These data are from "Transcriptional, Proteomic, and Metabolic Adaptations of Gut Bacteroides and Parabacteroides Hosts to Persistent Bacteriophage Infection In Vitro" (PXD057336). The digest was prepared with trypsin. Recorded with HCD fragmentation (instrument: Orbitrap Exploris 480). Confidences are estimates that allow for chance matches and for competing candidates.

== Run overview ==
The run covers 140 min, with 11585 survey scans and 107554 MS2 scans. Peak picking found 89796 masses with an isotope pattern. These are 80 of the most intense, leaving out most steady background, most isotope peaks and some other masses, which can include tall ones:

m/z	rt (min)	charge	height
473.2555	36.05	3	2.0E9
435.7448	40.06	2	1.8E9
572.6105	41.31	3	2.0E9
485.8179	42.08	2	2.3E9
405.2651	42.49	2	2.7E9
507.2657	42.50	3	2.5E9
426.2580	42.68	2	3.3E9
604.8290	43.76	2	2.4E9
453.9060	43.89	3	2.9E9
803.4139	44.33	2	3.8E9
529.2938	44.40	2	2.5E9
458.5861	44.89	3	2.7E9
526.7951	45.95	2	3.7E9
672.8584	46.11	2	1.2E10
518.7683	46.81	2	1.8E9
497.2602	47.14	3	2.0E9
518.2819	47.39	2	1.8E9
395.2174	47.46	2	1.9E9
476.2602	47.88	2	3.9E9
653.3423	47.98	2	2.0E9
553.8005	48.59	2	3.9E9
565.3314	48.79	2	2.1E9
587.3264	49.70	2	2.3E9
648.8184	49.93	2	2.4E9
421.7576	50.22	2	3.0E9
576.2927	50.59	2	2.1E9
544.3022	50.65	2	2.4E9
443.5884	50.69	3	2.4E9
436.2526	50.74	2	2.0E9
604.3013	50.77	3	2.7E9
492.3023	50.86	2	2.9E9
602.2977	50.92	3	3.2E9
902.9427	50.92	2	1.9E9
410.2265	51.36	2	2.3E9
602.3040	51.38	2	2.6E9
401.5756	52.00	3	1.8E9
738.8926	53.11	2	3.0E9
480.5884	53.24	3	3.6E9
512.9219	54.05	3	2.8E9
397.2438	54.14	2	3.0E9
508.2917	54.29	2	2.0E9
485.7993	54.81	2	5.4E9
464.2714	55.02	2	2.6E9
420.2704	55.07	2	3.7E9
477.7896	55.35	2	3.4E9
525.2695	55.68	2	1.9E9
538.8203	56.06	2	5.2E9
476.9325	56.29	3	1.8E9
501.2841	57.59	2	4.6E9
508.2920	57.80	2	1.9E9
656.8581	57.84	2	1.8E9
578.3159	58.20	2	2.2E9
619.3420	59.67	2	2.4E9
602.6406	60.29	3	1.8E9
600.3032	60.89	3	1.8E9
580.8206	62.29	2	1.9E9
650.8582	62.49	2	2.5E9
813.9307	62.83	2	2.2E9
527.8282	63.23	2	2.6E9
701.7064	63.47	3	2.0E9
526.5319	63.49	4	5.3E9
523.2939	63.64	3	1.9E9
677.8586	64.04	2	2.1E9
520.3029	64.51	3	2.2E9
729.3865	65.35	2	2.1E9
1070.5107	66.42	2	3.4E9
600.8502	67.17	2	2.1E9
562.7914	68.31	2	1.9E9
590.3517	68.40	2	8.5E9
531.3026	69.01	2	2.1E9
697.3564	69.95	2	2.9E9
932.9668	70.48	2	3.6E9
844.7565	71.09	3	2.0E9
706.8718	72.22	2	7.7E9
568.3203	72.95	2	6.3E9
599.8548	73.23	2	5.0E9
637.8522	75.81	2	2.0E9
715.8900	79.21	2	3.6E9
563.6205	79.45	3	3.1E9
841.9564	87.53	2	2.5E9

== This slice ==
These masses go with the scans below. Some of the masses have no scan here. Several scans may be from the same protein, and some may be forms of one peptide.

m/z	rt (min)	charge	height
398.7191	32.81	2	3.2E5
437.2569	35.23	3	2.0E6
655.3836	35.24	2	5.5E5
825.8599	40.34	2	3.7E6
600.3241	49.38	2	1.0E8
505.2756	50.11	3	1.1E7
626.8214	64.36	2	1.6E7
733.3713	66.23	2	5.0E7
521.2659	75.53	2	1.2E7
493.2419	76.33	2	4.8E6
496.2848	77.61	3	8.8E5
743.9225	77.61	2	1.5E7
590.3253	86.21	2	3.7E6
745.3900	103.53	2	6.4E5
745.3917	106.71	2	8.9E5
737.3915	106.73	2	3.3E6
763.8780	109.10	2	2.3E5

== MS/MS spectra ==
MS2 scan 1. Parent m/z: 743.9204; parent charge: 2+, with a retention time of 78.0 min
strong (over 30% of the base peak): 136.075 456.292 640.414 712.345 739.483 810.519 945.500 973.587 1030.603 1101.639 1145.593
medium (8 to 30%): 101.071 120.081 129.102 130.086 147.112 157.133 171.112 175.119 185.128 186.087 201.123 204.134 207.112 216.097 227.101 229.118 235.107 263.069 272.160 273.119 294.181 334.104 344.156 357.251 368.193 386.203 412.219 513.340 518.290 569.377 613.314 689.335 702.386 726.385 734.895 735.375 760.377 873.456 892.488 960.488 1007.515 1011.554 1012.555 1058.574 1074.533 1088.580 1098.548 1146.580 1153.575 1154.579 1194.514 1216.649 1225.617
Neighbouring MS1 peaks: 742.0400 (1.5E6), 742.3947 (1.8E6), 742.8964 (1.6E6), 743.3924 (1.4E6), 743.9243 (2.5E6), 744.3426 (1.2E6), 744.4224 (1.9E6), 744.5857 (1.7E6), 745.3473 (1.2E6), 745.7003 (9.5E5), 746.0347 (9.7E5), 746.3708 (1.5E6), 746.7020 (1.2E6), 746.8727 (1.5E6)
Putative peptide: IGSQAGYAVAIPLAR
Confidence: high
Peak annotations: y1 175.119 | y4 456.292 | y5 569.377 | y6 640.414 | y7 739.483 | y8 810.519 | y9 973.587 | y10 1030.603 | y11 1101.639 | b2 171.112 | b4 386.203 | b4-H2O 368.193 | AI-CO internal 157.133 | AI internal 185.128 | YA-CO internal 207.112 | SQ internal 216.097 | YA internal 235.107 | GSQ internal 273.119 | GSQA internal 344.156 | Q immonium 101.071 | Y immonium 136.075

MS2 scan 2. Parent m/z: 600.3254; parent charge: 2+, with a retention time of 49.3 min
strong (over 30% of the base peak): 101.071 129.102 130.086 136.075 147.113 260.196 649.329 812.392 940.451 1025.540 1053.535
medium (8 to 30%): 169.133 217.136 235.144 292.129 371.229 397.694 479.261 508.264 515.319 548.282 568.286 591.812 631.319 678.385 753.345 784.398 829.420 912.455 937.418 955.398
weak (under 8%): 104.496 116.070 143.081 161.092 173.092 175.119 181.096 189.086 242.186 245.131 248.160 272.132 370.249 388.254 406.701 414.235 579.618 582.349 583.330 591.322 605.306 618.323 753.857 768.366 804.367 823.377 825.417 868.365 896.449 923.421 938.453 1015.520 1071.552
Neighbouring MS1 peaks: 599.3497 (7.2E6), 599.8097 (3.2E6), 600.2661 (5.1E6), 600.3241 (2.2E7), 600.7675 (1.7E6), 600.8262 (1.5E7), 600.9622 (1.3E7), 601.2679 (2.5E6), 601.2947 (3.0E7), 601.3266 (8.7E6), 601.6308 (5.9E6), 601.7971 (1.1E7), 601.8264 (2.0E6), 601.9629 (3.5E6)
Putative peptide: RDLYTYQLK
Confidence: high
Peak annotations: y1 147.113 | y2 260.196 | y3 388.254 | b2 272.132 | b4 548.282 | b5 649.329 | b6 812.392 | b6^2+ 406.701 | b7 940.451 | b8 1053.535 | y1-H2O 129.102 | y1-NH3 130.086 | y2-H2O 242.186 | y3-NH3 371.229 | b5-H2O 631.319 | b6-H2O^2+ 397.694 | b7-NH3 923.421 | a6 784.398 | a7 912.455 | a8 1025.540 | precursor-H2O^2+ 591.322 | precursor-NH3^2+ 591.812 | YQ internal 292.129 | Q immonium 101.071 | Y immonium 136.075
Likely also present: STTDKAEATAM(ox)YPGITK/3 at m/z 600.96, with b2 189.086 | y2 248.160 | y5 515.319 | y6 678.385 | b8 804.367 | y7 825.417 | y8 896.449

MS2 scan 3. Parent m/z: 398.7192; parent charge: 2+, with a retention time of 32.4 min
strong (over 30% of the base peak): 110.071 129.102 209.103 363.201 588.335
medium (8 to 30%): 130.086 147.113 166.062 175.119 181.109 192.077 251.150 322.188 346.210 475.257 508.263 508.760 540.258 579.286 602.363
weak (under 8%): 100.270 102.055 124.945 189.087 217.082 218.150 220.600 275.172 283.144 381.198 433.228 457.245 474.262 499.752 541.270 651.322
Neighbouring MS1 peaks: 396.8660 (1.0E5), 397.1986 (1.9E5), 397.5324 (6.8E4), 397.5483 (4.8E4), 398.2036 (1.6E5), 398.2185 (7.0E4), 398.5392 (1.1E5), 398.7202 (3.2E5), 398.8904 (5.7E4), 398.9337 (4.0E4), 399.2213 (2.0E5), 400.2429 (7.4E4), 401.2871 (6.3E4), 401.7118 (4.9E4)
Putative peptide: unknown

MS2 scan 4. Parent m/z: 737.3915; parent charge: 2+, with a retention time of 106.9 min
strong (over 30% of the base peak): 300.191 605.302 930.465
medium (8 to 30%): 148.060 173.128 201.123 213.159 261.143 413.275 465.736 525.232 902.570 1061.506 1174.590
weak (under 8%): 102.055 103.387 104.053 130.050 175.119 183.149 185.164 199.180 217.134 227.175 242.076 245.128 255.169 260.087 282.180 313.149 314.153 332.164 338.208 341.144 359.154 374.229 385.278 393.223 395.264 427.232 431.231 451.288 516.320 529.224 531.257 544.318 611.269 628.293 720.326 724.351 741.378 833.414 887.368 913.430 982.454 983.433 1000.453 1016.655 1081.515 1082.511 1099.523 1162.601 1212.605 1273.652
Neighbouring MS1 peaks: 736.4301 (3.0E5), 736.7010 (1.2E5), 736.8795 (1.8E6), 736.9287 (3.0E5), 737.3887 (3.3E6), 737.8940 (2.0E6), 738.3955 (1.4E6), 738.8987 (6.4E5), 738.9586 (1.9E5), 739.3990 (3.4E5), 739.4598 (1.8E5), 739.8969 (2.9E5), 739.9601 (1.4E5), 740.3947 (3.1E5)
Putative peptide: SIVLMPIDPDAFR
Confidence: high
Peak annotations: y1 175.119 | y3 393.223 | y5 605.302 | y6 720.326 | y7 833.414 | y8 930.465 | y8^2+ 465.736 | y9 1061.506 | y9^2+ 531.257 | y10 1174.590 | y11 1273.652 | b2 201.123 | b3 300.191 | b4 413.275 | b5 544.318 | b3-H2O 282.180 | b4-H2O 395.264 | a2 173.128 | a4 385.278 | a5 516.320 | IV-CO internal 185.164 | IV internal 213.159 | M immonium 104.053
Likely also present: GDSVLEGNDLVIIE/2 at m/z 736.88, with y1 148.060 | b3 260.087 | y2 261.143 | b4 359.154 | y3 374.229 | b9 887.368 | b10 1000.453 | b11 1099.523 | b12 1212.605

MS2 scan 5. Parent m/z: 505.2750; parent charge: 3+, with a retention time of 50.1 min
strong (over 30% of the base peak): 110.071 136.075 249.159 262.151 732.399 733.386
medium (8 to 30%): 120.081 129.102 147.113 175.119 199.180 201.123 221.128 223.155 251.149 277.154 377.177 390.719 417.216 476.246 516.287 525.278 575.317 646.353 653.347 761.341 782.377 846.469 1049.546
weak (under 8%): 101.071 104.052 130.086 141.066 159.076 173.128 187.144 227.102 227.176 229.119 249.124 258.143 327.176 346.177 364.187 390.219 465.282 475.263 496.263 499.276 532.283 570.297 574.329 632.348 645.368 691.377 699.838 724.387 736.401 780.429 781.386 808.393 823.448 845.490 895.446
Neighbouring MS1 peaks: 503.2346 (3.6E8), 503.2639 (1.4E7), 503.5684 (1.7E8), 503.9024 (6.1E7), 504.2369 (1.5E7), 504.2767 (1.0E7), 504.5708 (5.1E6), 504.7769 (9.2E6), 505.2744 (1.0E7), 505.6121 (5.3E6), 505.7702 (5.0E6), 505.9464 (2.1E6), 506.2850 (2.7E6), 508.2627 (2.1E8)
Putative peptide: HLTIPEVAHVNQR
Confidence: fairly high
Peak annotations: y1 175.119 | y3 417.216 | y4 516.287 | y5 653.347 | y5^2+ 327.176 | y6 724.387 | y7 823.448 | y9 1049.546 | y9^2+ 525.278 | y11^2+ 632.348 | b2 251.149 | b4 465.282 | b6 691.377 | a2 223.155 | precursor-H2O^3+ 499.276 | Q immonium 101.071 | H immonium 110.071
Likely also present: YLSAVVNSR/2 at m/z 504.78, with y2 262.151 | b2 277.154 | b3 364.187 | y4 475.263 | y5 574.329 | y6 645.368 | y7 732.399

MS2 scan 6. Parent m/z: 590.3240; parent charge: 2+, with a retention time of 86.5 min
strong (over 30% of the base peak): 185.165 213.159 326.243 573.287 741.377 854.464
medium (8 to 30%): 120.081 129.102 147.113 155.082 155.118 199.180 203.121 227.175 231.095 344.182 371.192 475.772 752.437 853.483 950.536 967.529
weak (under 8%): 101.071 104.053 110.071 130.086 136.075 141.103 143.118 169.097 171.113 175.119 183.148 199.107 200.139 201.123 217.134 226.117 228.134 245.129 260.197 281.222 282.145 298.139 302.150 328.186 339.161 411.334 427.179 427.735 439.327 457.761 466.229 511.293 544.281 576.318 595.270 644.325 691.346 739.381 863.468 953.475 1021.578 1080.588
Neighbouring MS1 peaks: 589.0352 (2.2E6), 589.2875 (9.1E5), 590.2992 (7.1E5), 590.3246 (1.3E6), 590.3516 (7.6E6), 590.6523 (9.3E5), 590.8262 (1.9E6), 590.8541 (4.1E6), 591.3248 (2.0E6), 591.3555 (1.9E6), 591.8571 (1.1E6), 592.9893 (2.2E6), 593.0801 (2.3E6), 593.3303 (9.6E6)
Putative peptide: VLDLYC(cam)IVGK
Confidence: high
Peak annotations: y1 147.113 | y5 576.318 | y6 739.381 | b2 213.159 | b3 328.186 | y1-H2O 129.102 | y1-NH3 130.086 | a2 185.165 | Y immonium 136.075
Likely also present: VLILPAPAEEK/2 at m/z 590.35, with b3 326.243 | b4 439.327 | y5 573.287 | y6 644.325 | y7 741.377 | y8 854.464

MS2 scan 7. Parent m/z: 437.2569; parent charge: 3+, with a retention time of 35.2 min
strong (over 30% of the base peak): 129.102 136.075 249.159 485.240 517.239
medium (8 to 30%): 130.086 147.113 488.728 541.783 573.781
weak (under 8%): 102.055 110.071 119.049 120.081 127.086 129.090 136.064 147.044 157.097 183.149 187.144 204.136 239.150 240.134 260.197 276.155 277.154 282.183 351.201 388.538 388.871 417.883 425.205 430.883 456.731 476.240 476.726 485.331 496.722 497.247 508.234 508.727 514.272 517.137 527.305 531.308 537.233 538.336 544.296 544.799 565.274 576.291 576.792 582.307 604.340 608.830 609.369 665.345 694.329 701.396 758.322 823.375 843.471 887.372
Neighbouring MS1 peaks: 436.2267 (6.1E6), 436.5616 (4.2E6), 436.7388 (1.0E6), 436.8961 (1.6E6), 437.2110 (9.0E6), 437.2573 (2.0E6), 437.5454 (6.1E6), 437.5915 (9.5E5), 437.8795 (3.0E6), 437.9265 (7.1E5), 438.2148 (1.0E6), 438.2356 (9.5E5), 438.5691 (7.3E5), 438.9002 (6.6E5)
Putative peptide: KQPLAAPSDVKR
Confidence: fairly high
Peak annotations: y5 604.340 | y6 701.396 | y6^2+ 351.201 | y8 843.471 | y10^2+ 527.305 | b5 538.336 | b6 609.369 | b2-H2O 239.150 | b2-NH3 240.134 | b2-H2O^2+ 120.081

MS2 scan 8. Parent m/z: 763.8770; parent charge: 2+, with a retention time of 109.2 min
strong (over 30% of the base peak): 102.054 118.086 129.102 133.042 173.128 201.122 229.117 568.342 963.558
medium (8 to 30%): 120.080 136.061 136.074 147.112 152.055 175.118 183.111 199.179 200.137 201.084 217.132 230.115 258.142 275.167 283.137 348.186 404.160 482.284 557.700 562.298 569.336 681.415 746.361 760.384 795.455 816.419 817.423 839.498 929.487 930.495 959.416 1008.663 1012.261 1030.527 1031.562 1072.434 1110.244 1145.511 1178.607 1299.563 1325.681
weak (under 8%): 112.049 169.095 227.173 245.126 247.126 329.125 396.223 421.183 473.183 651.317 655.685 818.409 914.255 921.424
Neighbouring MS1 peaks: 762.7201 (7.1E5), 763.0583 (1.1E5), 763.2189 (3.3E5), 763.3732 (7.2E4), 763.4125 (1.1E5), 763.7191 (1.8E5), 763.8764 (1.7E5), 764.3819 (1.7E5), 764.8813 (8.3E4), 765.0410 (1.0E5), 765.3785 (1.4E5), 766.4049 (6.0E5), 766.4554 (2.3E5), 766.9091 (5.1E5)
Putative peptide: C(pyrocam)FLC(cam)PANLPPVQK
Confidence: low
Peak annotations: y1 147.112 | y2 275.167 | y5 568.342 | y9 963.558 | y9^2+ 482.284 | y10^2+ 562.298 | b3 404.160 | b8 959.416 | y1-H2O 129.102 | y2-NH3 258.142 | PAN internal 283.137 | C(cam)PA internal 329.125 | PANL internal 396.223 | F immonium 120.080 | C(cam) immonium 133.042

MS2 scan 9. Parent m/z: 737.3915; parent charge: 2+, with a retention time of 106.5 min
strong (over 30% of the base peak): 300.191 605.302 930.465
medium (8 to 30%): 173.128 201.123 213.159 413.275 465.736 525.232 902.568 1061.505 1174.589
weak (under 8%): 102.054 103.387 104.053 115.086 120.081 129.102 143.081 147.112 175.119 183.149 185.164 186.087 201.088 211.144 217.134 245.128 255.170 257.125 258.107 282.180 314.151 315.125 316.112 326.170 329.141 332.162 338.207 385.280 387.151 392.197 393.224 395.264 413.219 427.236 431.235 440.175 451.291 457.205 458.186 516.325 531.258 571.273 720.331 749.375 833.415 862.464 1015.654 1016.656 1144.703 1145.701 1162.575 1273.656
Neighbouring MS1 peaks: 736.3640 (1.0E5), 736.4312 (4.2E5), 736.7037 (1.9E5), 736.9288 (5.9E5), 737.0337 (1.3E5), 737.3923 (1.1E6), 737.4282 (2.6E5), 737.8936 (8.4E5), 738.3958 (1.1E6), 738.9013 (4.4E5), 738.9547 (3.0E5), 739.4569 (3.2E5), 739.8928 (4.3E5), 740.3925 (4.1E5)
Same precursor as scan 4 and at about the same time. The peaks in common include that scan's y6, y7, y8, y8^2+, y9, y9^2+, y10 and y11.
Putative peptide: SIVLMPIDPDAFR
Confidence: high
Peak annotations: y1 175.119 | y3 393.224 | y5 605.302 | y6 720.331 | y7 833.415 | y8 930.465 | y8^2+ 465.736 | y9 1061.505 | y9^2+ 531.258 | y10 1174.589 | y11 1273.656 | b2 201.123 | b3 300.191 | b4 413.275 | b3-H2O 282.180 | b4-H2O 395.264 | a2 173.128 | a4 385.280 | PI-CO internal 183.149 | IV-CO internal 185.164 | PI internal 211.144 | IV internal 213.159 | PID internal 326.170 | M immonium 104.053 | F immonium 120.081
Likely also present: AANAEIPIIFLTAK/2 at m/z 736.42, with b2 143.081 | y1 147.112 | b3 257.125 | b5 457.205 | y8 902.568 | y9 1015.654

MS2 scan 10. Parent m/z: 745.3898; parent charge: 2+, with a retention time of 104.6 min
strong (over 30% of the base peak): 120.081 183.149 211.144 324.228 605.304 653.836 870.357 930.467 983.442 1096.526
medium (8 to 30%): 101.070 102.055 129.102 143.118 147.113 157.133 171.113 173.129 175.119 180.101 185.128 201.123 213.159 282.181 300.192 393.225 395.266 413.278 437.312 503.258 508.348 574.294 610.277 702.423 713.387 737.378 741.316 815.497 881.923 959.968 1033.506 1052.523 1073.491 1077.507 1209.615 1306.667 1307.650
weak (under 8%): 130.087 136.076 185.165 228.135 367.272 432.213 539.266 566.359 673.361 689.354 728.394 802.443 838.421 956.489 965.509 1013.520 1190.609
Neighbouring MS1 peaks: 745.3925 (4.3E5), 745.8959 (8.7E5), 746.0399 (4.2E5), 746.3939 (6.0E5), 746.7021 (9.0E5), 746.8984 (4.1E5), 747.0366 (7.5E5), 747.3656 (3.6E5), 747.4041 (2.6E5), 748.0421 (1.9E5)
Against scan 4, this peptide measures about 16.00 Da heavier. Shared peaks include scan 4's b2, b3, b4, y1, y3, y5 and y8. Moved by the same mass: that scan's y9 to 1077.507.
Putative peptide: SIVLM(ox)PIDPDAFR
Confidence: high
Peak annotations: y1 175.119 | y3 393.225 | y5 605.304 | y8 930.467 | y9 1077.507 | b2 201.123 | b3 300.192 | b4 413.278 | b3-H2O 282.181 | b4-H2O 395.266 | a2 173.129 | precursor-CH4SO^2+ 713.387 | F immonium 120.081
Likely also present: IAPLIIEMGC(cam)FAR/2 at m/z 745.89, with b2 185.128 | b5 508.348 | y5 610.277 | y6 741.316 | y7 870.357 | y8 983.442 | y9 1096.526 | y10 1209.615 | y11 1306.667

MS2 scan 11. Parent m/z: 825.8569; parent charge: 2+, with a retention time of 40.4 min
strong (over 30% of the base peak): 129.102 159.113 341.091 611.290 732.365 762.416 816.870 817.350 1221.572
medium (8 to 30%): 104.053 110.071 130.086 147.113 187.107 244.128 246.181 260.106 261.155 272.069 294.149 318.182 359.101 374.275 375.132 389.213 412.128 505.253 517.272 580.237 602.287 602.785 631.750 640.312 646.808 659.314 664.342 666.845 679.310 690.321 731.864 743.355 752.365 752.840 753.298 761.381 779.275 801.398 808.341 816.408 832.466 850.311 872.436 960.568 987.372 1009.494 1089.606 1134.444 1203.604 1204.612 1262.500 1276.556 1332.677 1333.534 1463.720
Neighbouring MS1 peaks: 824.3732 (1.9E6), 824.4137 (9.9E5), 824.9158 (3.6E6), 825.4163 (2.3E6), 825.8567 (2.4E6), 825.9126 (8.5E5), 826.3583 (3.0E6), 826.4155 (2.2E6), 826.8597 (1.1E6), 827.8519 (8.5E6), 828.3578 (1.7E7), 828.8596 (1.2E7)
Putative peptide: C(pyrocam)GASAPDHAHFQAGNK
Confidence: medium
Peak annotations: y1 147.113 | y2 261.155 | y4 389.213 | y5 517.272 | y6 664.342 | y7 801.398 | y8 872.436 | y9 1009.494 | y9^2+ 505.253 | y11 1221.572 | y11^2+ 611.290 | y12^2+ 646.808 | y13^2+ 690.321 | b3 272.069 | b4 359.101 | b8 779.275 | b9 850.311 | b10 987.372 | b11 1134.444 | b12 1262.500 | b12^2+ 631.750 | b13 1333.534 | y1-H2O 129.102 | y1-NH3 130.086 | y2-NH3 244.128 | y11-H2O^2+ 602.287 | b4-H2O 341.091 | b5-H2O 412.128 | precursor-NH3^2+ 817.350 | H immonium 110.071 | y11-H2O^2+ M+1 602.785

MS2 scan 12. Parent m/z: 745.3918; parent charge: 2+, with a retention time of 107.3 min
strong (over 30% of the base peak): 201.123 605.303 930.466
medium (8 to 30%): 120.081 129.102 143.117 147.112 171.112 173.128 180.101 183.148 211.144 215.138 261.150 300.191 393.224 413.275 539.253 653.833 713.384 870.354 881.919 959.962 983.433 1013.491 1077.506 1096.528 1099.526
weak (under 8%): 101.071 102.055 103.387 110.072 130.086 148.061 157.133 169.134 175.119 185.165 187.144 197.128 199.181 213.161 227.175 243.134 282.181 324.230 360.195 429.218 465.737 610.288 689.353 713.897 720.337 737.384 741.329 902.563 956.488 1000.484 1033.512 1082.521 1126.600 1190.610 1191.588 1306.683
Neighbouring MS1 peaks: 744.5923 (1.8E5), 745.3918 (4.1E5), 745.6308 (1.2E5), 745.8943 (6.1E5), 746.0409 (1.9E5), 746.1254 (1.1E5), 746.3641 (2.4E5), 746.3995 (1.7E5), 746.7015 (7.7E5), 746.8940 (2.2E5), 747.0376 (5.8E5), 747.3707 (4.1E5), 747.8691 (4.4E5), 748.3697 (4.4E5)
The same precursor as scan 10, but 3 min later. Recurring here: that scan's b2, b3, b4, y1, y3, y5, y8 and y9.
Putative peptide: SIVLM(ox)PIDPDAFR
Confidence: high
Peak annotations: y1 175.119 | y3 393.224 | y5 605.303 | y6 720.337 | y8 930.466 | y8^2+ 465.737 | y9 1077.506 | y9^2+ 539.253 | b2 201.123 | b3 300.191 | b4 413.275 | b3-H2O 282.181 | a2 173.128 | precursor-CH4SO^2+ 713.384 | PI-CO internal 183.148 | IV-CO internal 185.165 | PI internal 211.144 | IV internal 213.161 | VLM(ox) internal 360.195 | F immonium 120.081

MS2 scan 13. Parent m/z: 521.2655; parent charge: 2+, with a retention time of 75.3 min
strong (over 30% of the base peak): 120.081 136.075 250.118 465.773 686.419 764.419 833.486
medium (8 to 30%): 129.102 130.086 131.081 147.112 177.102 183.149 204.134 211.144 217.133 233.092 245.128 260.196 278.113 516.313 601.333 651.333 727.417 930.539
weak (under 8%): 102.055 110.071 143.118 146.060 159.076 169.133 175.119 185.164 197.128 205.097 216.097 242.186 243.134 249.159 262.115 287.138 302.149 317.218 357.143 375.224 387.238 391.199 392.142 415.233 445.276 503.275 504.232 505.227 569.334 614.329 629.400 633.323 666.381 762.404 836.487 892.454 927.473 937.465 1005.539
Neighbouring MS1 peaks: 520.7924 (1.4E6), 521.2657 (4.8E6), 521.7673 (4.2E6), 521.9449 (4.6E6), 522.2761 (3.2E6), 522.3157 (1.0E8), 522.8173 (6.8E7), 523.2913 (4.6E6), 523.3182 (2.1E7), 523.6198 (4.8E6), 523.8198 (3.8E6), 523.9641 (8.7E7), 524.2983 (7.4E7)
Putative peptide: NYLEFDLK
Confidence: high
Peak annotations: y1 147.112 | y2 260.196 | y3 375.224 | y5 651.333 | y6 764.419 | y7 927.473 | b2 278.113 | b3 391.199 | y1-H2O 129.102 | y1-NH3 130.086 | y2-H2O 242.186 | y5-H2O 633.323 | a2 250.118 | EFD internal 392.142 | LEFD internal 505.227 | E immonium 102.055 | F immonium 120.081 | Y immonium 136.075

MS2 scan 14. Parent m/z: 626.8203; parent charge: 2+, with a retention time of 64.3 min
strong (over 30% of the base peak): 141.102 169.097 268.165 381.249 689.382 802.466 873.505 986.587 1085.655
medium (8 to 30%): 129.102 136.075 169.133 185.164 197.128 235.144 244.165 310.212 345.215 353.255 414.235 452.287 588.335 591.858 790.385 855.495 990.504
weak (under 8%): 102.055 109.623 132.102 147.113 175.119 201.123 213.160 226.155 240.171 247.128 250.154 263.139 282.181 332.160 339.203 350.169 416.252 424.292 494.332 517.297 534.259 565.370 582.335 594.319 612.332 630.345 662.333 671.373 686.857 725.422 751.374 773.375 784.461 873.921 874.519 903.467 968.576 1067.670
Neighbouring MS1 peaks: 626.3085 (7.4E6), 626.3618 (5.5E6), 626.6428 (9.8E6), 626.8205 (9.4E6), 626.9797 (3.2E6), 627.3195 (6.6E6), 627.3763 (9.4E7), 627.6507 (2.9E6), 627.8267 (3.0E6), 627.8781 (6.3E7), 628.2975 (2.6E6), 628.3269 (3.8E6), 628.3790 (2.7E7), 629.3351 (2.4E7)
Putative peptide: VYSIQQVMER
Confidence: fairly high
Peak annotations: y1 175.119 | y5 662.333 | y6 790.385 | y7 903.467 | y8 990.504 | b2 263.139 | b3 350.169 | y6-NH3 773.375 | b3-H2O 332.160 | a2 235.144 | E immonium 102.055 | Y immonium 136.075

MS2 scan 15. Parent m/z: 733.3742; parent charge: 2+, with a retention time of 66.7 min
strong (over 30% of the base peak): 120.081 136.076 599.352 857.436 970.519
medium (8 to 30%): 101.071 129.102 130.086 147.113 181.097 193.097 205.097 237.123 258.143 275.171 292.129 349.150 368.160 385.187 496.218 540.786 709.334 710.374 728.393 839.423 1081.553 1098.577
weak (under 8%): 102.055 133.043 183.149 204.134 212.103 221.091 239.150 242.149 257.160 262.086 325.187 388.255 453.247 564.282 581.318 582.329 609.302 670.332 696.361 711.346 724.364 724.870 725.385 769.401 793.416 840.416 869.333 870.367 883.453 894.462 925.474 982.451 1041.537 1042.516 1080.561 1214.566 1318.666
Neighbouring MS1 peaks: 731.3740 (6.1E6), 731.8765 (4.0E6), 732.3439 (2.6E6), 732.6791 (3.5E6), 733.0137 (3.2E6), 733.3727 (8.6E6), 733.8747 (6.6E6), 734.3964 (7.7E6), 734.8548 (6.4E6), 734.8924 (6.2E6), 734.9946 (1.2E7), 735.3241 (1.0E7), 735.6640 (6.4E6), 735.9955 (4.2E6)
Putative peptide: FGYQLEEPNIQK
Confidence: fairly high
Peak annotations: y1 147.113 | y2 275.171 | y3 388.255 | y5 599.352 | y6 728.393 | y7 857.436 | y8 970.519 | y9 1098.577 | y11 1318.666 | b2 205.097 | b3 368.160 | b4 496.218 | b5 609.302 | y1-H2O 129.102 | y1-NH3 130.086 | y2-H2O 257.160 | y2-NH3 258.143 | y5-NH3 582.329 | y7-H2O 839.423 | y7-NH3 840.416 | y9-H2O 1080.561 | y9-NH3 1081.553 | y9-H2O^2+ 540.786 | precursor-H2O^2+ 724.364 | GY-CO internal 193.097 | PN internal 212.103 | GY internal 221.091 | QL internal 242.149 | YQ internal 292.129 | PNI internal 325.187 | GYQ internal 349.150 | PNIQ internal 453.247 | Q immonium 101.071 | E immonium 102.055 | F immonium 120.081 | Y immonium 136.076 | precursor-H2O^2+ M+1 724.870
Likely also present: VRPAMDVNTTEIC(cam)PTC(cam)FGK/3 at m/z 732.68, with y2 204.134 | b6 670.332 | y6 709.334 | b7 769.401 | y8 982.451

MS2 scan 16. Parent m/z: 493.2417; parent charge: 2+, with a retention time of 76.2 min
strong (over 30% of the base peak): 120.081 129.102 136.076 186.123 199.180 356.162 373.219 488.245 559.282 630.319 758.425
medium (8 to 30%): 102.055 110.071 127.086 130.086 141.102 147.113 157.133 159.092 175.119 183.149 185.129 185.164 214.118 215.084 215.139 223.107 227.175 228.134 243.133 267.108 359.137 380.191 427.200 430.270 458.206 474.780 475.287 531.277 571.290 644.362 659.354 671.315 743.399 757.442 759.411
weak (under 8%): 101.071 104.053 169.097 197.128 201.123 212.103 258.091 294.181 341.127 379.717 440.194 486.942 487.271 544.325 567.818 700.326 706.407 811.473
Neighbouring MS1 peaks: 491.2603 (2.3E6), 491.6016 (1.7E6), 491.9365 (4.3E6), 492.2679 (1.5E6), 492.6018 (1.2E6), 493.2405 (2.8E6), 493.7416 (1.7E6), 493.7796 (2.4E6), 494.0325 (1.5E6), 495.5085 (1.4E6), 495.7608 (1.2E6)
Putative peptide: C(pyrocam)VLAADPTR
Confidence: medium
Peak annotations: y1 175.119 | y3 373.219 | y4 488.245 | y5 559.282 | y6 630.319 | y7 743.399 | b3 356.162 | b4 427.200 | a2 215.084

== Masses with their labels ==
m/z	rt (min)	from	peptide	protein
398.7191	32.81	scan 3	unlabelled	-
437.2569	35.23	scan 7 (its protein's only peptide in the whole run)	KQPLAAPSDVKR	NAD-dependent epimerase/dehydratase family protein (A0A4Q5HCP4) (rests on one peptide)
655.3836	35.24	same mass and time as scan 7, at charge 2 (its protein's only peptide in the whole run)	KQPLAAPSDVKR	NAD-dependent epimerase/dehydratase family protein (A0A4Q5HCP4) (rests on one peptide)
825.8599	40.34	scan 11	C(pyrocam)GASAPDHAHFQAGNK (uncertain)	GDP-D-glucose phosphorylase 1 (A0A6N2X5T5), if the peptide is right
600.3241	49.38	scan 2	RDLYTYQLK	Uncharacterized protein (A0A414L4U5)
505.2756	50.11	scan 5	HLTIPEVAHVNQR	GDP-D-glucose phosphorylase 1 (A0A6N2X5T5)
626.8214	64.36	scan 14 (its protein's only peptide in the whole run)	VYSIQQVMER	Glycosyltransferase (A0A3E4L0K2) (rests on one peptide)
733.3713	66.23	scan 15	FGYQLEEPNIQK	Lysosomal dipeptide transporter MFSD1 (A0A415MYQ1)
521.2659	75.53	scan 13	NYLEFDLK	Uncharacterized protein (A0A414L4U5)
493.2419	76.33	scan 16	C(pyrocam)VLAADPTR (uncertain)	ahcY, if the peptide is right
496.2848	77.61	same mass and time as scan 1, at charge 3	IGSQAGYAVAIPLAR	Lysosomal dipeptide transporter MFSD1 (A0A415MYQ1)
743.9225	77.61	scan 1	IGSQAGYAVAIPLAR	Lysosomal dipeptide transporter MFSD1 (A0A415MYQ1)
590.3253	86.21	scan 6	VLDLYC(cam)IVGK	Lysosomal dipeptide transporter MFSD1 (A0A415MYQ1)
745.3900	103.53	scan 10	SIVLM(ox)PIDPDAFR	Uncharacterized protein (A0A414L4U5)
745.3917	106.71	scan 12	SIVLM(ox)PIDPDAFR	Uncharacterized protein (A0A414L4U5)
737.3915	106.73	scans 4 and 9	SIVLMPIDPDAFR	Uncharacterized protein (A0A414L4U5)
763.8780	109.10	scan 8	C(pyrocam)FLC(cam)PANLPPVQK (only a guess)	GDP-D-glucose phosphorylase 1 (A0A6N2X5T5), if the peptide is right

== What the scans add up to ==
- Scans 1, 6 and 15: 3 peptides of Lysosomal dipeptide transporter MFSD1 (DW712_02760, A0A415MYQ1, Bacteroides intestinalis). These scans cover residues 176-190, 405-414 and 452-463 of its 463 residues.
- Scans 2, 4, 9, 10, 12 and 13: 3 peptides of Uncharacterized protein (DW712_18160, A0A414L4U5, Bacteroides intestinalis). These scans cover residues 69-85 and 118-130 of its 136 residues.